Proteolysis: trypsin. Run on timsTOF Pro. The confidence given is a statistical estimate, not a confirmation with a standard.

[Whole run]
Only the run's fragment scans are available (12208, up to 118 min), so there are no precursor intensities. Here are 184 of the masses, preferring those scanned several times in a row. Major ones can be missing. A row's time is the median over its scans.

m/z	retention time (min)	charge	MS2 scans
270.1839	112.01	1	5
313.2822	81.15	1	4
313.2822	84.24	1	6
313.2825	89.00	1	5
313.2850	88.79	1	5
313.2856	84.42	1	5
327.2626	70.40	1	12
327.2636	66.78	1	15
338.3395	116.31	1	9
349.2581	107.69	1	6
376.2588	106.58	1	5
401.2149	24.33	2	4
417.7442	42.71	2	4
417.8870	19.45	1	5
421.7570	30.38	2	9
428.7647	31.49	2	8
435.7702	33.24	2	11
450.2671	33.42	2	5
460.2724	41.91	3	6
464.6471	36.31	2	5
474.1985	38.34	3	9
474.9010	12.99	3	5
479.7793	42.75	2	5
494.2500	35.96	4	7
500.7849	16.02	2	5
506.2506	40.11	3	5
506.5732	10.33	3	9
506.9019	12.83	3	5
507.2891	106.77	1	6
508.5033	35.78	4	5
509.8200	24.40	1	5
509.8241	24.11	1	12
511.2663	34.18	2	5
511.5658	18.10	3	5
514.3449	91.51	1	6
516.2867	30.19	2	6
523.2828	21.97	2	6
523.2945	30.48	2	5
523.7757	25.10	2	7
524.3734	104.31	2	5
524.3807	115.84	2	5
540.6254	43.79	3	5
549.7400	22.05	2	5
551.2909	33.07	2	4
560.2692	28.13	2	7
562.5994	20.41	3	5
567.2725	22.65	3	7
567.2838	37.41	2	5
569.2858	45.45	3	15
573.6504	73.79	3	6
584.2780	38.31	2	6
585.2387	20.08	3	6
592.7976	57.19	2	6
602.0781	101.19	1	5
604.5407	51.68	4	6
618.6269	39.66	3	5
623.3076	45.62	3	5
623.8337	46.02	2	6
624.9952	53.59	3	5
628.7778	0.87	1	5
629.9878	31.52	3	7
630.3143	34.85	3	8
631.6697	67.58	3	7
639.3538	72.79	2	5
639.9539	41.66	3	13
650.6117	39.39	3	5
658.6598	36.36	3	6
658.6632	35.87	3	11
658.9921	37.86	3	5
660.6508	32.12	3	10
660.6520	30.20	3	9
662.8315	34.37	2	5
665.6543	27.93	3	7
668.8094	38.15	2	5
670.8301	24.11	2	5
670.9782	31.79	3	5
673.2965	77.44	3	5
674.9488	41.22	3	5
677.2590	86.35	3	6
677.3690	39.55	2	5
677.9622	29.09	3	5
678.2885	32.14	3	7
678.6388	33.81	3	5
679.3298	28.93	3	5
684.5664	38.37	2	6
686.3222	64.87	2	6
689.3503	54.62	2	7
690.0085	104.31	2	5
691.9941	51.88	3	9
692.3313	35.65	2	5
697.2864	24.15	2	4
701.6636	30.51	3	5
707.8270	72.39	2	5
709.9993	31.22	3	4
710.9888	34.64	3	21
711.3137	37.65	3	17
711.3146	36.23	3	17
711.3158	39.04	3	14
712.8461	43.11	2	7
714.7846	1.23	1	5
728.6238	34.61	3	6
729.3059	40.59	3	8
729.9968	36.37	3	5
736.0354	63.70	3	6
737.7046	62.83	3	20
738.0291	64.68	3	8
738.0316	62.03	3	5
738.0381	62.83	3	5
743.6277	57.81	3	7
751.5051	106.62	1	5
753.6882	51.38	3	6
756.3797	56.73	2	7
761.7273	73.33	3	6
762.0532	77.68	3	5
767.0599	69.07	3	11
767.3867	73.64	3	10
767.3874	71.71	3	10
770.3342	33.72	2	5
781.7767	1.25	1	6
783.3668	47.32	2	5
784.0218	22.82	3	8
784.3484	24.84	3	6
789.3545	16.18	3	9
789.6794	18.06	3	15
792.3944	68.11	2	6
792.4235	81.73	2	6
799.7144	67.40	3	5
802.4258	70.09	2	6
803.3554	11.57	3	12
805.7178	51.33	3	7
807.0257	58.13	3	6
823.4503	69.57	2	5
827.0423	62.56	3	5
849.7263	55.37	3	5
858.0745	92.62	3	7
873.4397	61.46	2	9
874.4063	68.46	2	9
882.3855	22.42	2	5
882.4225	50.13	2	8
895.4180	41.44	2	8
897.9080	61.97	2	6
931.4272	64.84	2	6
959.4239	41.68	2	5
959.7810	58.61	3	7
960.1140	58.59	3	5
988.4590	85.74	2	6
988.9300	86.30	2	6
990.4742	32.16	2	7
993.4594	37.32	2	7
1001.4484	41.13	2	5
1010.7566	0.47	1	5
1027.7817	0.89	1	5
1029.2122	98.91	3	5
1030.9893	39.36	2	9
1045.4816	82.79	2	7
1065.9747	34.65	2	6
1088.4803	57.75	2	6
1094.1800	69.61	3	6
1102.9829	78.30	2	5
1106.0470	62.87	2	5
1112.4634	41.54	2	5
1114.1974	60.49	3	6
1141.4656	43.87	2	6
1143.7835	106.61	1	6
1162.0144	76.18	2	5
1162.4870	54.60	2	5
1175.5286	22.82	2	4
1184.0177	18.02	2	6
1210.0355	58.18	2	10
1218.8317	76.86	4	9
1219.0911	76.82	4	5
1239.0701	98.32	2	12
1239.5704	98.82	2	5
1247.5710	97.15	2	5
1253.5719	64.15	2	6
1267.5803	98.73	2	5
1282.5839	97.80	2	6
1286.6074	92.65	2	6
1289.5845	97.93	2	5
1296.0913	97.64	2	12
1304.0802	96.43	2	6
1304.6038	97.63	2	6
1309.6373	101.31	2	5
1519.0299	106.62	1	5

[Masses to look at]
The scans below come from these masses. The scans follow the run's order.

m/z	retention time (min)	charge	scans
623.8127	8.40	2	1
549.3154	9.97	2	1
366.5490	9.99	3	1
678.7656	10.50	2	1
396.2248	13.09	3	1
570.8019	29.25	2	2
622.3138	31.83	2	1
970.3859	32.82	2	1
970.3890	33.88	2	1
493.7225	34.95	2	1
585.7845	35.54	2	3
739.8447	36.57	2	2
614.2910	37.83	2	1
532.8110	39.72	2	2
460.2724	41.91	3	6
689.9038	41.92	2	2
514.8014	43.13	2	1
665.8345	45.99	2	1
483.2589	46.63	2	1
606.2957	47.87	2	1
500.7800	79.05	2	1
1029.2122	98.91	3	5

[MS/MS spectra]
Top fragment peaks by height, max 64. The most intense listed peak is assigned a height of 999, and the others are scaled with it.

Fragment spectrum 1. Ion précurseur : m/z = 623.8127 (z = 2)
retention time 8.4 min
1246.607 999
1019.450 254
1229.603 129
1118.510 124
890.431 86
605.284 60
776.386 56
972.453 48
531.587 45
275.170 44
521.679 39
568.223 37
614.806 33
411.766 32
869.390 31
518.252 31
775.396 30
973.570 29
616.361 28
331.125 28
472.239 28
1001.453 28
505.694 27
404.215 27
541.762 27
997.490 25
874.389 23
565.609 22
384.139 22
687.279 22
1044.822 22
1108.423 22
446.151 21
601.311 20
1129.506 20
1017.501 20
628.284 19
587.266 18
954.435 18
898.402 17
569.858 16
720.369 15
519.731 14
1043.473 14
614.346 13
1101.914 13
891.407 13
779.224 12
Ions assigned:
275.170 → y_3+
331.125 → internal SGGE
404.215 → y_4+
472.239 → b_4+
518.252 → y_6+
541.762 → b_12-H2O++
605.284 → y_7+
614.806 → p-H2O++
775.396 → y_9+
890.431 → y_10+
954.435 → b_10-H2O+
972.453 → b_10+
1001.453 → y_11-H2O+
1019.450 → y_11+
Rank 1: KVEN(deam)GISGGEAGK, probability 99%

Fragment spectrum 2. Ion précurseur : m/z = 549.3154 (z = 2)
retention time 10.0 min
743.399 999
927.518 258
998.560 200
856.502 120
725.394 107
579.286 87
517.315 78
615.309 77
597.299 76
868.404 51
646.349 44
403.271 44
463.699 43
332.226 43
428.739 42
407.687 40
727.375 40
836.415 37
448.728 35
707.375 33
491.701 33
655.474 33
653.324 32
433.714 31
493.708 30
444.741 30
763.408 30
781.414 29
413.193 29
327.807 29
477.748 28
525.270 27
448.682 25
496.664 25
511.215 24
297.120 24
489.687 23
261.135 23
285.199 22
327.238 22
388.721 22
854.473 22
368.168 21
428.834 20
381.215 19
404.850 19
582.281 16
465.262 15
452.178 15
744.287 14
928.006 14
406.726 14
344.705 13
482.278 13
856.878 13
Ions assigned:
332.226 → y_3+
403.271 → y_4+
517.315 → y_5+
597.299 → internal PENAGK
646.349 → y_6+
725.394 → y_7-H2O+
743.399 → y_7+
856.502 → y_8+
927.518 → y_9+
998.560 → y_10+
Rank 1: VAALPENAGKK, probability 99%

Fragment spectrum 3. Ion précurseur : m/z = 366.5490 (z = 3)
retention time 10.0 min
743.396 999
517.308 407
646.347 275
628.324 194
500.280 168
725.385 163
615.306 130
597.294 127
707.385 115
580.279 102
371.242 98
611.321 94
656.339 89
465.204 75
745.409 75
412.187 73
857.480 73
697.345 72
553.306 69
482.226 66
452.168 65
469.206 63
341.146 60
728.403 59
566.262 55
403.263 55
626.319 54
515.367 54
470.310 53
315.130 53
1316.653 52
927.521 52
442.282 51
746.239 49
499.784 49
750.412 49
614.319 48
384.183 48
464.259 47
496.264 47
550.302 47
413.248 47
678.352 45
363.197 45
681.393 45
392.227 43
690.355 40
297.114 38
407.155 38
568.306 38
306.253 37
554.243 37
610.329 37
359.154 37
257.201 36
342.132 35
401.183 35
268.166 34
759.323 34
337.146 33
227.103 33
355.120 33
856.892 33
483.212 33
The same neutral mass as scan 2, at another charge and at about the same time. Recurring here: that scan's y_4+, y_5+, y_6+, y_7+ and y_9+.
Ions assigned:
227.103 → internal PE
315.130 → internal ENA
341.146 → internal PEN
363.197 → y_7-H2O++
403.263 → y_4+
464.259 → y_9++
499.784 → y_10++
500.280 → y_5-NH3+
517.308 → y_5+
597.294 → internal PENAGK
646.347 → y_6+
678.352 → b_7-NH3+
725.385 → y_7-H2O+
743.396 → y_7+
927.521 → y_9+
Rank 1: VAALPENAGKK, probability 99%

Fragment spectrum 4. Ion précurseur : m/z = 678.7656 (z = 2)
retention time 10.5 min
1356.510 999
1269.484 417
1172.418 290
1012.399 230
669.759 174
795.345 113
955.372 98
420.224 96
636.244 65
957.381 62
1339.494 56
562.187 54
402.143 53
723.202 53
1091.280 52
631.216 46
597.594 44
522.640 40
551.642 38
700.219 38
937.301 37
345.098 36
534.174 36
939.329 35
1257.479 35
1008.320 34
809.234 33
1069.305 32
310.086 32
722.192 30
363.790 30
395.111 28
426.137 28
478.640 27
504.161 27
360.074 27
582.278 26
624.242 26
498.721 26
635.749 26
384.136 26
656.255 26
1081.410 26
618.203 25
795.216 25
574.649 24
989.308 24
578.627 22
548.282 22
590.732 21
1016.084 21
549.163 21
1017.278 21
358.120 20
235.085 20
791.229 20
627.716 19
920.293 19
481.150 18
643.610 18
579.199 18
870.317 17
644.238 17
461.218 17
Ions assigned:
384.136 → b_4-H2O+
402.143 → b_4+
420.224 → y_3+
548.282 → y_4+
669.759 → p-H2O++
722.192 → b_6+
791.229 → b_7-H2O+
795.345 → y_6+
809.234 → b_7+
937.301 → b_8+
955.372 → y_7+
1012.399 → y_8+
1172.418 → y_9+
1269.484 → y_10+
1356.510 → p+
Rank 1: SPC(cam)GC(cam)C(cam)SQC(cam)LK, probability 99%

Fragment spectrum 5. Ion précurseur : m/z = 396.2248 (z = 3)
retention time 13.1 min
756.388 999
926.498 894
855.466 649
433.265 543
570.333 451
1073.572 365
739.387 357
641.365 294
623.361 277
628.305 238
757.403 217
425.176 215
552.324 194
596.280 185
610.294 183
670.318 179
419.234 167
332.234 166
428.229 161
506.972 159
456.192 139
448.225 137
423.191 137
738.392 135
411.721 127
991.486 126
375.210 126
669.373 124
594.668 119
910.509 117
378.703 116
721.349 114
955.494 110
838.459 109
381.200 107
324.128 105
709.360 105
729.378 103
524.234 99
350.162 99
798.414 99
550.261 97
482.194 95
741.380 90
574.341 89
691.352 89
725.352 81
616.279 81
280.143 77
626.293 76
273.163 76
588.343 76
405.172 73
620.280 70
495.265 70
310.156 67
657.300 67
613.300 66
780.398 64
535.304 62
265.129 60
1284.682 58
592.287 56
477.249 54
Ions assigned:
324.128 → internal DAH
332.234 → y_3+
378.703 → y_7++
419.234 → y_8-H2O++
425.176 → internal DAHT
428.229 → b_8++
552.324 → y_5-H2O+
570.333 → y_5+
623.361 → y_6-H2O+
641.365 → y_6+
738.392 → y_7-H2O+
739.387 → y_7-NH3+
756.388 → y_7+
855.466 → y_8+
926.498 → y_9+
1073.572 → y_10+
Rank 1: IFAVDAHTGKK, probability 99%

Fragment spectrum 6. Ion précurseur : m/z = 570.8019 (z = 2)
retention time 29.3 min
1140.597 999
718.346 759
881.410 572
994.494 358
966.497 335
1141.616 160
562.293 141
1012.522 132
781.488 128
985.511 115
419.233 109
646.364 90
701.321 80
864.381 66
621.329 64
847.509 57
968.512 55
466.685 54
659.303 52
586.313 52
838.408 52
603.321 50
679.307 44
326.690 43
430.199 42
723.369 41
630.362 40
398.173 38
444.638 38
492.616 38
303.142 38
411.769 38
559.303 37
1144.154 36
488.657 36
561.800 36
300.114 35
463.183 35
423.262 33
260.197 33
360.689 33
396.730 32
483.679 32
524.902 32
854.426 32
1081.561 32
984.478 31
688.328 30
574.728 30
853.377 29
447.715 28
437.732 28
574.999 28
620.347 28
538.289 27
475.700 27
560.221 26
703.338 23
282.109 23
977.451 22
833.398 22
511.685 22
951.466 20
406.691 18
Ions assigned:
260.197 → y_2+
419.233 → b_4+
423.262 → y_3+
463.183 → internal SPDY
538.289 → y_4+
561.800 → p-H2O++
562.293 → p-NH3++
603.321 → b_6+
718.346 → b_7+
881.410 → b_8+
966.497 → a_9+
994.494 → b_9+
1140.597 → p+
Rank 1: ALYASPDYLK, probability 65%

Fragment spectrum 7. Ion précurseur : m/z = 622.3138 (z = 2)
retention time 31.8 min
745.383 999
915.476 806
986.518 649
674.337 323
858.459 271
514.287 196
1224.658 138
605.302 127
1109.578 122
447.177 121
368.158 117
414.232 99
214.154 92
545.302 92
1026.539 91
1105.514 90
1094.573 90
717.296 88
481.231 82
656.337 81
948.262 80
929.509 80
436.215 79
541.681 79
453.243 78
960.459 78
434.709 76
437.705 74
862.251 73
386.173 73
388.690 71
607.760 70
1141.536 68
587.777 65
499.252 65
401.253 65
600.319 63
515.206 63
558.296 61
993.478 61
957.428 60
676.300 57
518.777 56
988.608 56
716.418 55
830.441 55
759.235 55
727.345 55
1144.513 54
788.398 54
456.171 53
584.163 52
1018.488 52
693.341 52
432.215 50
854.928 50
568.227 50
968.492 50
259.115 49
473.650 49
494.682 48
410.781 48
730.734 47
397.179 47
Ions assigned:
368.158 → b_4-H2O+
386.173 → b_4+
432.215 → y_3+
481.231 → b_5-H2O+
499.252 → b_5+
545.302 → y_4+
656.337 → y_5-H2O+
674.337 → y_5+
745.383 → y_6+
858.459 → y_7+
915.476 → y_8+
968.492 → y_9-H2O+
986.518 → y_9+
Rank 1: EQAGIAELQER, probability 99%

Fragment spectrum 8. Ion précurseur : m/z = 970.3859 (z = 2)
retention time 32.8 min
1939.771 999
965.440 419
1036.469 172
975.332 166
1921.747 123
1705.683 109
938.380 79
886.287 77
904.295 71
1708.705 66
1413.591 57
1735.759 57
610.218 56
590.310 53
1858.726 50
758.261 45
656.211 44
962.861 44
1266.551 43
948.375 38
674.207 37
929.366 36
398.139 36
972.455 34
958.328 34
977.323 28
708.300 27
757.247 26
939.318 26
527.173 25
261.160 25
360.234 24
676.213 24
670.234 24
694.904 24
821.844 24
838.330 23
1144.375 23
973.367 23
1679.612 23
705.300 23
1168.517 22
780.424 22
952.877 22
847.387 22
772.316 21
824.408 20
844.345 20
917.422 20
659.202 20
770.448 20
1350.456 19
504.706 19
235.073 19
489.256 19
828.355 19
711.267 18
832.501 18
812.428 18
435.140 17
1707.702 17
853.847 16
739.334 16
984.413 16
Ions assigned:
489.256 → y_4+
590.310 → y_5+
674.207 → b_5+
757.247 → b_6-H2O+
886.287 → b_7-H2O+
904.295 → b_7+
938.380 → p-CH4SO++
965.440 → y_8+
975.332 → b_8+
1036.469 → y_9+
1266.551 → y_11+
1350.456 → b_11+
1679.612 → b_14+
Rank 1: SMYEM(diox)TEAPMM(ox)TEVNK, probability 30%

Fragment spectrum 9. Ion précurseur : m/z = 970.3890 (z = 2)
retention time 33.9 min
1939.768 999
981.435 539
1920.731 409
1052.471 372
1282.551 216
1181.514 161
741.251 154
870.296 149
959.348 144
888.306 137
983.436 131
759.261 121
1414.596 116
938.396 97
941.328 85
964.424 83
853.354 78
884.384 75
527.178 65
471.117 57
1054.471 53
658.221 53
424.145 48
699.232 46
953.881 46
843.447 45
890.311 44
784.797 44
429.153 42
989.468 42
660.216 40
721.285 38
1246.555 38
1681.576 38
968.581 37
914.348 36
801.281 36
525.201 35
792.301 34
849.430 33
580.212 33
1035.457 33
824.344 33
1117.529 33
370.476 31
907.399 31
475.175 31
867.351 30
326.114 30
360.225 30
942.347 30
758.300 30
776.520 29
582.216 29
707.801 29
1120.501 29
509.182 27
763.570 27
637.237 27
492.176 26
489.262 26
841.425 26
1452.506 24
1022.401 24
Ions assigned:
360.225 → y_3+
489.262 → y_4+
525.201 → internal YEMT
527.178 → b_4+
658.221 → b_5+
721.285 → internal PMM(diox)TEV
741.251 → b_6-H2O+
759.261 → b_6+
853.354 → y_14++
867.351 → y_7-NH3+
870.296 → b_7-H2O+
884.384 → y_7+
888.306 → b_7+
938.396 → p-CH4SO++
941.328 → b_8-H2O+
959.348 → b_8+
981.435 → y_8+
1035.457 → y_9-NH3+
1052.471 → y_9+
1181.514 → y_10+
1282.551 → y_11+
1939.768 → p+
Rank 1: SM(ox)YEMTEAPMM(diox)TEVNK, probability 60% or SM(ox)YEMTEAPM(diox)MTEVNK, probability 30%
These differ only in where the modification sits.

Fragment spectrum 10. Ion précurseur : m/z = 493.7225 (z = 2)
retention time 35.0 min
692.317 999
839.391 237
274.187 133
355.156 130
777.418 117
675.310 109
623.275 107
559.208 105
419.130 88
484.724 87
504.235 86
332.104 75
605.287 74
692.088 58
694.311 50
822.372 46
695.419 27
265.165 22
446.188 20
Ions assigned:
274.187 → y_2+
484.724 → p-H2O++
504.235 → y_4+
605.287 → y_5+
692.317 → y_6+
822.372 → y_7-NH3+
839.391 → y_7+
Rank 1: FFSTDDVR, probability 90%

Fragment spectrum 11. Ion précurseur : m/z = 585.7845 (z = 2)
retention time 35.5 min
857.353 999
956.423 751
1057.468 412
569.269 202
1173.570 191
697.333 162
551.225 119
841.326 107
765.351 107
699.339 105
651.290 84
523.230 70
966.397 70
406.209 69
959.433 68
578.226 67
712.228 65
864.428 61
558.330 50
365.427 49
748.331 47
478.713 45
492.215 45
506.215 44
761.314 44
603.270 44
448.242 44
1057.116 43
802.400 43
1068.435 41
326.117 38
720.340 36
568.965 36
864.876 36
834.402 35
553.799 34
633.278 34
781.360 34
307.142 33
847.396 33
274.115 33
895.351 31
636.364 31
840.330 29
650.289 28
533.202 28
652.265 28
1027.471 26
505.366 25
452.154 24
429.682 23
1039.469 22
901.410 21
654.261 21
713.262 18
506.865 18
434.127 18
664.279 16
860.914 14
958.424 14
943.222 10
Ions assigned:
307.142 → y_2+
406.209 → y_3+
452.154 → internal C(cam)QY
478.713 → y_7++
551.225 → internal VC(cam)QY
569.269 → y_4+
697.333 → y_5+
748.331 → b_6-NH3+
765.351 → b_6+
840.330 → y_6-NH3+
847.396 → b_7-NH3+
857.353 → y_6+
864.428 → b_7+
956.423 → y_7+
1039.469 → y_8-H2O+
1057.468 → y_8+
Rank 1: ITVC(cam)QYVC(cam)K, probability 99%

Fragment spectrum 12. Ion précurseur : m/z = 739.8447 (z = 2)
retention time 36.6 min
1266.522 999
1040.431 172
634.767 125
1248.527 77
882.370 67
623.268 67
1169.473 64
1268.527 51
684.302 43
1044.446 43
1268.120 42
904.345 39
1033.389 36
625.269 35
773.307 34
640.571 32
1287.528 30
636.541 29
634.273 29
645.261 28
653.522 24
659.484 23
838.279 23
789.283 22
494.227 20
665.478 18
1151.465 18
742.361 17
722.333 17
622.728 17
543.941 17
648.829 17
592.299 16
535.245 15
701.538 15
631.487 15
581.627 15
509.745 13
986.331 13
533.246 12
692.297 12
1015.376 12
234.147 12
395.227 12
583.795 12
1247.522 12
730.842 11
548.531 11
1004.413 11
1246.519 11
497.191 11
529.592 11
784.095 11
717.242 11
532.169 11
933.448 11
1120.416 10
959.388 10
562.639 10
Ions assigned:
234.147 → y_2+
494.227 → y_4+
623.268 → y_5+
722.333 → y_6+
730.842 → p-H2O++
882.370 → y_7+
1040.431 → y_9+
1151.465 → y_10-H2O+
1169.473 → y_10+
1248.527 → y_11-H2O+
1266.522 → y_11+
Rank 1: LVPEGTC(cam)VEMESK, probability 99%

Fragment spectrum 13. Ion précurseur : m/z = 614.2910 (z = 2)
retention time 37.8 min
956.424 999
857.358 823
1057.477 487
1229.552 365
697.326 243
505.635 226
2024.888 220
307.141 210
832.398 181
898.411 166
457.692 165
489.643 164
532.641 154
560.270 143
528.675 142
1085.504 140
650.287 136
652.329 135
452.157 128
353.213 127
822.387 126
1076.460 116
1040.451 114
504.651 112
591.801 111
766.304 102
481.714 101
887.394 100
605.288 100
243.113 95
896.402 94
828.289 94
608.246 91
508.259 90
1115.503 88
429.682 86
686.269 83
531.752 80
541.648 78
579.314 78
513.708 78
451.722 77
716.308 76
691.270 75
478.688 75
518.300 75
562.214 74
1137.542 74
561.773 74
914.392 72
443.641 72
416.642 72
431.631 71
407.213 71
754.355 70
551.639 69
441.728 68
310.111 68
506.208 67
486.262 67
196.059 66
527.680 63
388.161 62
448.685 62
Relative to scan 11, this peptide measures about 57.01 Da heavier. Recurring here: scan 11's y_2+, y_5+, y_6+, y_7+ and y_8+.
Ions assigned:
307.141 → y_2+
353.213 → b_3-H2O+
388.161 → internal VC(cam)Q
452.157 → internal C(cam)QY
605.288 → p-H2O++
697.326 → y_5+
822.387 → b_6+
857.358 → y_6+
956.424 → y_7+
1040.451 → y_8-NH3+
1057.477 → y_8+
Rank 1: (cam)-ITVC(cam)QYVC(cam)K, probability 80%

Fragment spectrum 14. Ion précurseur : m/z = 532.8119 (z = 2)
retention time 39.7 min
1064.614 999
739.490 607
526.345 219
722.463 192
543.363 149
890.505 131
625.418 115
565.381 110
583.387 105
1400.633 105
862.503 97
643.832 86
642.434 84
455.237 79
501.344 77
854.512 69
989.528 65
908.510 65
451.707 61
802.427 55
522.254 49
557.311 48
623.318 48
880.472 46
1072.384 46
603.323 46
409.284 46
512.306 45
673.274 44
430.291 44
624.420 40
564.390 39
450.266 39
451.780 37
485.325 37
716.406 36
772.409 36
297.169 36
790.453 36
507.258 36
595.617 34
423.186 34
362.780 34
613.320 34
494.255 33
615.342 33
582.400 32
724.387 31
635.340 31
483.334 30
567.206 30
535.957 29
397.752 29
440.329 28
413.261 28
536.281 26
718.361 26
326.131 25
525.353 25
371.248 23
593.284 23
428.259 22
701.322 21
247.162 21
Ions assigned:
326.131 → b_3+
413.261 → y_3-NH3+
423.186 → b_4+
430.291 → y_3+
494.255 → a_5+
522.254 → b_5+
526.345 → y_4-NH3+
543.363 → y_4+
565.381 → internal PVIVR
625.418 → y_5-NH3+
635.340 → b_6+
642.434 → y_5+
716.406 → b_7-H2O+
722.463 → y_6-NH3+
739.490 → y_6+
854.512 → y_7+
890.505 → b_8+
1064.614 → p+
Rank 1: (pyro)-QVDPVIVRR, probability 99%

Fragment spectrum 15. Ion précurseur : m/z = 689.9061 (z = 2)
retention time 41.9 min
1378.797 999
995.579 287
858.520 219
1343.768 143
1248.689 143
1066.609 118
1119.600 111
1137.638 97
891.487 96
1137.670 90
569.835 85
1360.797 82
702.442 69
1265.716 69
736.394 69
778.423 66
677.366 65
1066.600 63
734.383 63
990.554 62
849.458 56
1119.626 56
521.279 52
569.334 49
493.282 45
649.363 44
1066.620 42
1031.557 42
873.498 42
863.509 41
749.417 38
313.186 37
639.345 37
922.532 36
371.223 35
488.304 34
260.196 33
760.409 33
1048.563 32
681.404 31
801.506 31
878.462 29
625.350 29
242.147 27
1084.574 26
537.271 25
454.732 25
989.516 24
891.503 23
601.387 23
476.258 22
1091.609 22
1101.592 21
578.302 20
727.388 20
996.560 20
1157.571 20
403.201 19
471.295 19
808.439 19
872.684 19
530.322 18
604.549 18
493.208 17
Ions assigned:
242.147 → b_2+
260.196 → y_2+
313.186 → b_3+
371.223 → y_3-H2O+
488.304 → y_4+
521.279 → b_5+
569.334 → y_11++
578.302 → b_6+
601.387 → y_5+
677.366 → b_7+
681.404 → p-NH3++
702.442 → y_6+
760.409 → b_8-H2O+
778.423 → b_8+
801.506 → y_7+
858.520 → y_8+
863.509 → a_9+
873.498 → b_9-H2O+
891.503 → b_9+
990.554 → b_10+
995.579 → y_9+
1066.620 → y_10+
1091.609 → a_11+
1101.592 → b_11-H2O+
1119.626 → b_11+
1137.670 → y_11+
1248.689 → y_12-NH3+
1265.716 → y_12+
1378.797 → p+
Rank 1: LQAAHGVTIVELK, probability 99%

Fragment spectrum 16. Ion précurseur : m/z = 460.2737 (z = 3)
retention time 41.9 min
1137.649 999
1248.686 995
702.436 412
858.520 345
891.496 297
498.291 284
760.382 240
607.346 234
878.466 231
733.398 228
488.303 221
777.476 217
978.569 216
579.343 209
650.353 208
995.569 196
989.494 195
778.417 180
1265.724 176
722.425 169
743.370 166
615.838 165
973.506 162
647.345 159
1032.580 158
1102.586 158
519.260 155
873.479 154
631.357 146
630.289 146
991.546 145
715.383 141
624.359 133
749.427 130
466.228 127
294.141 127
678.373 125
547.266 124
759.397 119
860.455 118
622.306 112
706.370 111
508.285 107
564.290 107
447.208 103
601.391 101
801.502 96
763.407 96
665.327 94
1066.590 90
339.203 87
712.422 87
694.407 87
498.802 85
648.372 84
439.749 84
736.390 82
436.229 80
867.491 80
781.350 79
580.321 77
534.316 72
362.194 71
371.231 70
The same neutral mass as scan 15, at another charge and at about the same time. Recurring here: that scan's y_4+, y_5+, y_6+, y_7+, y_8+, y_9+, y_11+ and y_12+.
Ions assigned:
371.231 → y_3-H2O+
488.303 → y_4+
498.291 → y_9++
601.391 → y_5+
624.359 → y_12-H2O++
702.436 → y_6+
778.417 → b_8+
801.502 → y_7+
858.520 → y_8+
873.479 → b_9-H2O+
891.496 → b_9+
978.569 → y_9-NH3+
995.569 → y_9+
1102.586 → b_11-NH3+
1137.649 → y_11+
1248.686 → y_12-NH3+
1265.724 → y_12+
Rank 1: LQAAHGVTIVELK, probability 99%

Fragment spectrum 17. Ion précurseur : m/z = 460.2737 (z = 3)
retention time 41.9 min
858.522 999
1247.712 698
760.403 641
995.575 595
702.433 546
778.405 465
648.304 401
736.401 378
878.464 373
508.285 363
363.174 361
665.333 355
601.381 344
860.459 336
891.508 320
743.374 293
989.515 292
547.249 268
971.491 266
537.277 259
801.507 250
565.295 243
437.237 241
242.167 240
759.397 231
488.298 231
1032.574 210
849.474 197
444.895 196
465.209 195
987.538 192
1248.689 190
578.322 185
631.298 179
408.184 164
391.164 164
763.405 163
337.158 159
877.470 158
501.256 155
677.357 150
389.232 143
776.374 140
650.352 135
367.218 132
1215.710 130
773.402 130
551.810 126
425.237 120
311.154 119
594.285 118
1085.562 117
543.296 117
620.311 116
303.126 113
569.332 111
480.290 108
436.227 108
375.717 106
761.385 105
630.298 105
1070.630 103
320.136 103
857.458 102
Same precursor as scan 16 and at about the same time. Recurring here: that scan's b_8+, b_9+, y_4+, y_5+, y_6+, y_7+, y_8+ and y_9+.
Ions assigned:
337.158 → internal AAHG
389.232 → y_3+
488.298 → y_4+
569.332 → y_11++
601.381 → y_5+
677.357 → b_7+
702.433 → y_6+
760.403 → b_8-H2O+
761.385 → b_8-NH3+
778.405 → b_8+
801.507 → y_7+
858.522 → y_8+
891.508 → b_9+
995.575 → y_9+
1247.712 → y_12-H2O+
1248.689 → y_12-NH3+
Rank 1: LQAAHGVTIVELK, probability 99%

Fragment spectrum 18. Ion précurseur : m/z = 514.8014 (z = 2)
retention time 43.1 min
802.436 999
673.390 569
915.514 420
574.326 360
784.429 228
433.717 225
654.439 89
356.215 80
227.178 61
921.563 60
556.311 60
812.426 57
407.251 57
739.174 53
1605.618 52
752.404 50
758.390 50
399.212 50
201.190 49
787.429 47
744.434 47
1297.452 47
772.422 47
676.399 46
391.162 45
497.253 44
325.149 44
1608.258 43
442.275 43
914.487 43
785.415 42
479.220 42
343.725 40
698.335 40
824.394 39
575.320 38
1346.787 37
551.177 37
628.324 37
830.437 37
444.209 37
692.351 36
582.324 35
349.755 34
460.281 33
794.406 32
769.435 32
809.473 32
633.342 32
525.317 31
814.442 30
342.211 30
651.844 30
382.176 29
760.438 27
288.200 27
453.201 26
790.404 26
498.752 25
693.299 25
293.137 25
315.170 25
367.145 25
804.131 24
Ions assigned:
227.178 → b_2+
288.200 → y_2+
342.211 → y_3-NH3+
356.215 → b_3+
442.275 → y_4-H2O+
460.281 → y_4+
556.311 → y_5-H2O+
574.326 → y_5+
673.390 → y_6+
784.429 → y_7-H2O+
785.415 → y_7-NH3+
802.436 → y_7+
915.514 → y_8+
Rank 1: LIEVNTALR, probability 99%

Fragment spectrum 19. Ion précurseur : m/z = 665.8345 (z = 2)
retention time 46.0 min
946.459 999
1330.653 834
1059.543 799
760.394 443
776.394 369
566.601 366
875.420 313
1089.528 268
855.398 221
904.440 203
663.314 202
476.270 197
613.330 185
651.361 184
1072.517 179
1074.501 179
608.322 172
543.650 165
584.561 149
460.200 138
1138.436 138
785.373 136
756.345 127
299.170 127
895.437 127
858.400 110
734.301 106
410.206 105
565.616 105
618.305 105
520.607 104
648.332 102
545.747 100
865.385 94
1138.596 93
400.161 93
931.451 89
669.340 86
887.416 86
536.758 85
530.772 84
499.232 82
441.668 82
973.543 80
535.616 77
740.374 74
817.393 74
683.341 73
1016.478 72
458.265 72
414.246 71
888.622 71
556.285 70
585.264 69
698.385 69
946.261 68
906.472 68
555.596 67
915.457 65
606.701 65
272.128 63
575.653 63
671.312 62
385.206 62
Ions assigned:
272.128 → b_3+
385.206 → b_4+
400.161 → internal DFH
458.265 → y_4-H2O+
476.270 → y_4+
499.232 → internal DFHV
608.322 → y_11++
613.330 → y_5+
760.394 → y_6+
855.398 → b_8+
858.400 → y_7-NH3+
875.420 → y_7+
946.459 → y_8+
1059.543 → y_9+
1330.653 → p+
Rank 1: DGVIADFHVTEK, probability 99%

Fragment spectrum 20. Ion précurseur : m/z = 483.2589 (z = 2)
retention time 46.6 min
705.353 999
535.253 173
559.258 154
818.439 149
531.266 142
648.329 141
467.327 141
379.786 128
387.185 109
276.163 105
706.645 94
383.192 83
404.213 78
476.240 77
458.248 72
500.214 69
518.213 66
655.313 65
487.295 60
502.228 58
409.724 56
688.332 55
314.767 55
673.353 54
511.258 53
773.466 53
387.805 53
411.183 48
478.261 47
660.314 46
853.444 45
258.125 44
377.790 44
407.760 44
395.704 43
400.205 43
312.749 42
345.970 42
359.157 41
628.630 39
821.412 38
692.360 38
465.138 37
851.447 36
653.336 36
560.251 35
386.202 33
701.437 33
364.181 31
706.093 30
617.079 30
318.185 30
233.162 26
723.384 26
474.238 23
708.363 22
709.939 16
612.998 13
Ions assigned:
233.162 → a_2+
318.185 → b_3+
386.202 → y_3-H2O+
387.185 → y_3-NH3+
404.213 → y_3+
409.724 → y_7++
502.228 → internal IMQE
535.253 → y_4+
648.329 → y_5+
688.332 → y_6-NH3+
705.353 → y_6+
818.439 → y_7+
Rank 1: FLGIMQEK, probability 99%

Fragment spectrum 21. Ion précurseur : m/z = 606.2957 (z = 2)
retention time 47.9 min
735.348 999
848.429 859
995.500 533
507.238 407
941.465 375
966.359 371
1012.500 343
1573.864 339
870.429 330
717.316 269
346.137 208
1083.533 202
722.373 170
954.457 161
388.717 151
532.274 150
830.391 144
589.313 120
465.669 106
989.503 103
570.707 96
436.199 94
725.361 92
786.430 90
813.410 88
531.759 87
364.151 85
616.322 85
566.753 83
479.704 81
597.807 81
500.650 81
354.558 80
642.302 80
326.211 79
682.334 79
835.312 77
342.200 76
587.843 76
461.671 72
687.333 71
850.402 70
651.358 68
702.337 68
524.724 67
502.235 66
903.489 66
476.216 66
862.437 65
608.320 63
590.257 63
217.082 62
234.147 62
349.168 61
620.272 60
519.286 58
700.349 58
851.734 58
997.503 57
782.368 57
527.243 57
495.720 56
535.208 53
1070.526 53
Ions assigned:
217.082 → b_2+
234.147 → y_2+
342.200 → internal LEV
346.137 → b_3-H2O+
349.168 → y_3+
364.151 → b_3+
436.199 → y_4+
507.238 → y_5+
687.333 → b_6-H2O+
735.348 → y_7+
848.429 → y_8+
995.500 → y_9+
Rank 1: DTFLEVASDSK, probability 99%

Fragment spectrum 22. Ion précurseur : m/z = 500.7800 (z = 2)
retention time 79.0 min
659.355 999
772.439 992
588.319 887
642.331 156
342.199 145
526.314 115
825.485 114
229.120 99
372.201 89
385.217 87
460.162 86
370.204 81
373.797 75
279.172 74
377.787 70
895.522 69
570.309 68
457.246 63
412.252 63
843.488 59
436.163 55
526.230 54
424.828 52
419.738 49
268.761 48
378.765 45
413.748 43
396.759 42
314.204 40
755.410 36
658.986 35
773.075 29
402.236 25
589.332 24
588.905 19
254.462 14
Ions assigned:
314.204 → a_3+
342.199 → b_3+
385.217 → y_3-NH3+
570.309 → y_4-H2O+
588.319 → y_4+
642.331 → y_5-NH3+
659.355 → y_5+
755.410 → y_6-NH3+
772.439 → y_6+
Rank 1: DILAWLNR, probability 90%

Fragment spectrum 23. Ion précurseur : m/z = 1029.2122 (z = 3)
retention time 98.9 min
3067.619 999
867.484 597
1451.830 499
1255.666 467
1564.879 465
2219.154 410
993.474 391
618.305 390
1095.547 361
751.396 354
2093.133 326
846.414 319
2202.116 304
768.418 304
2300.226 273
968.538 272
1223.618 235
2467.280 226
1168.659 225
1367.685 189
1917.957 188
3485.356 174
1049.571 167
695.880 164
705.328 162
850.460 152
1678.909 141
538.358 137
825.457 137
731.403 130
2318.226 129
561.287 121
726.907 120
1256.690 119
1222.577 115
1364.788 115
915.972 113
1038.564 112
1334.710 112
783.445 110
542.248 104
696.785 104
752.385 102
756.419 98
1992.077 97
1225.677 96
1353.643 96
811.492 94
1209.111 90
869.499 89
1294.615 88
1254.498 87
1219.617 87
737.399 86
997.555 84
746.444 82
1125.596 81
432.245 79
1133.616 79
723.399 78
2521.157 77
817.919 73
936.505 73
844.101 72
Ions assigned:
432.245 → y_4+
542.248 → b_5+
561.287 → y_5+
618.305 → y_6+
731.403 → y_7+
751.396 → b_7-NH3+
768.418 → b_7+
817.919 → y_15++
846.414 → y_8+
850.460 → b_8-NH3+
867.484 → b_8+
915.972 → y_17++
968.538 → b_9+
993.474 → y_9+
1038.564 → b_10-NH3+
1168.659 → b_11+
1222.577 → y_11+
1255.666 → b_12+
1334.710 → b_13-H2O+
1451.830 → b_14+
1564.879 → b_15+
1917.957 → y_18+
1992.077 → b_19+
2093.133 → b_20+
2202.116 → y_21-NH3+
2219.154 → y_21+
2300.226 → y_22-H2O+
2318.226 → y_22+
Rank 1: LANDQLLVTSLSPVIIDAQTFDLGEGVEK, probability 99%

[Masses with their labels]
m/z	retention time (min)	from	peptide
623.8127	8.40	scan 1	KVEN(deam)GISGGEAGK
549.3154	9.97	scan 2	VAALPENAGKK
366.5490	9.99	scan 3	VAALPENAGKK
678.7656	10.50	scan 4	SPC(cam)GC(cam)C(cam)SQC(cam)LK
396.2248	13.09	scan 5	IFAVDAHTGKK
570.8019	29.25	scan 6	ALYASPDYLK (uncertain)
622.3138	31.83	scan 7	EQAGIAELQER
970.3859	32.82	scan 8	SMYEM(diox)TEAPMM(ox)TEVNK (only a guess)
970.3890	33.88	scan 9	SM(ox)YEMTEAPMM(diox)TEVNK (site uncertain)
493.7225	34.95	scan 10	FFSTDDVR
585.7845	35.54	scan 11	ITVC(cam)QYVC(cam)K
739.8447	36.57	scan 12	LVPEGTC(cam)VEMESK
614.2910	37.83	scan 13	(cam)-ITVC(cam)QYVC(cam)K (uncertain)
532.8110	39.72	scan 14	(pyro)-QVDPVIVRR
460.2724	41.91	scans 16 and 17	LQAAHGVTIVELK
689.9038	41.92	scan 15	LQAAHGVTIVELK
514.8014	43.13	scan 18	LIEVNTALR
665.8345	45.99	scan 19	DGVIADFHVTEK
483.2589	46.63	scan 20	FLGIMQEK
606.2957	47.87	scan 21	DTFLEVASDSK
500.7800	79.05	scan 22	DILAWLNR
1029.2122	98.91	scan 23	LANDQLLVTSLSPVIIDAQTFDLGEGVEK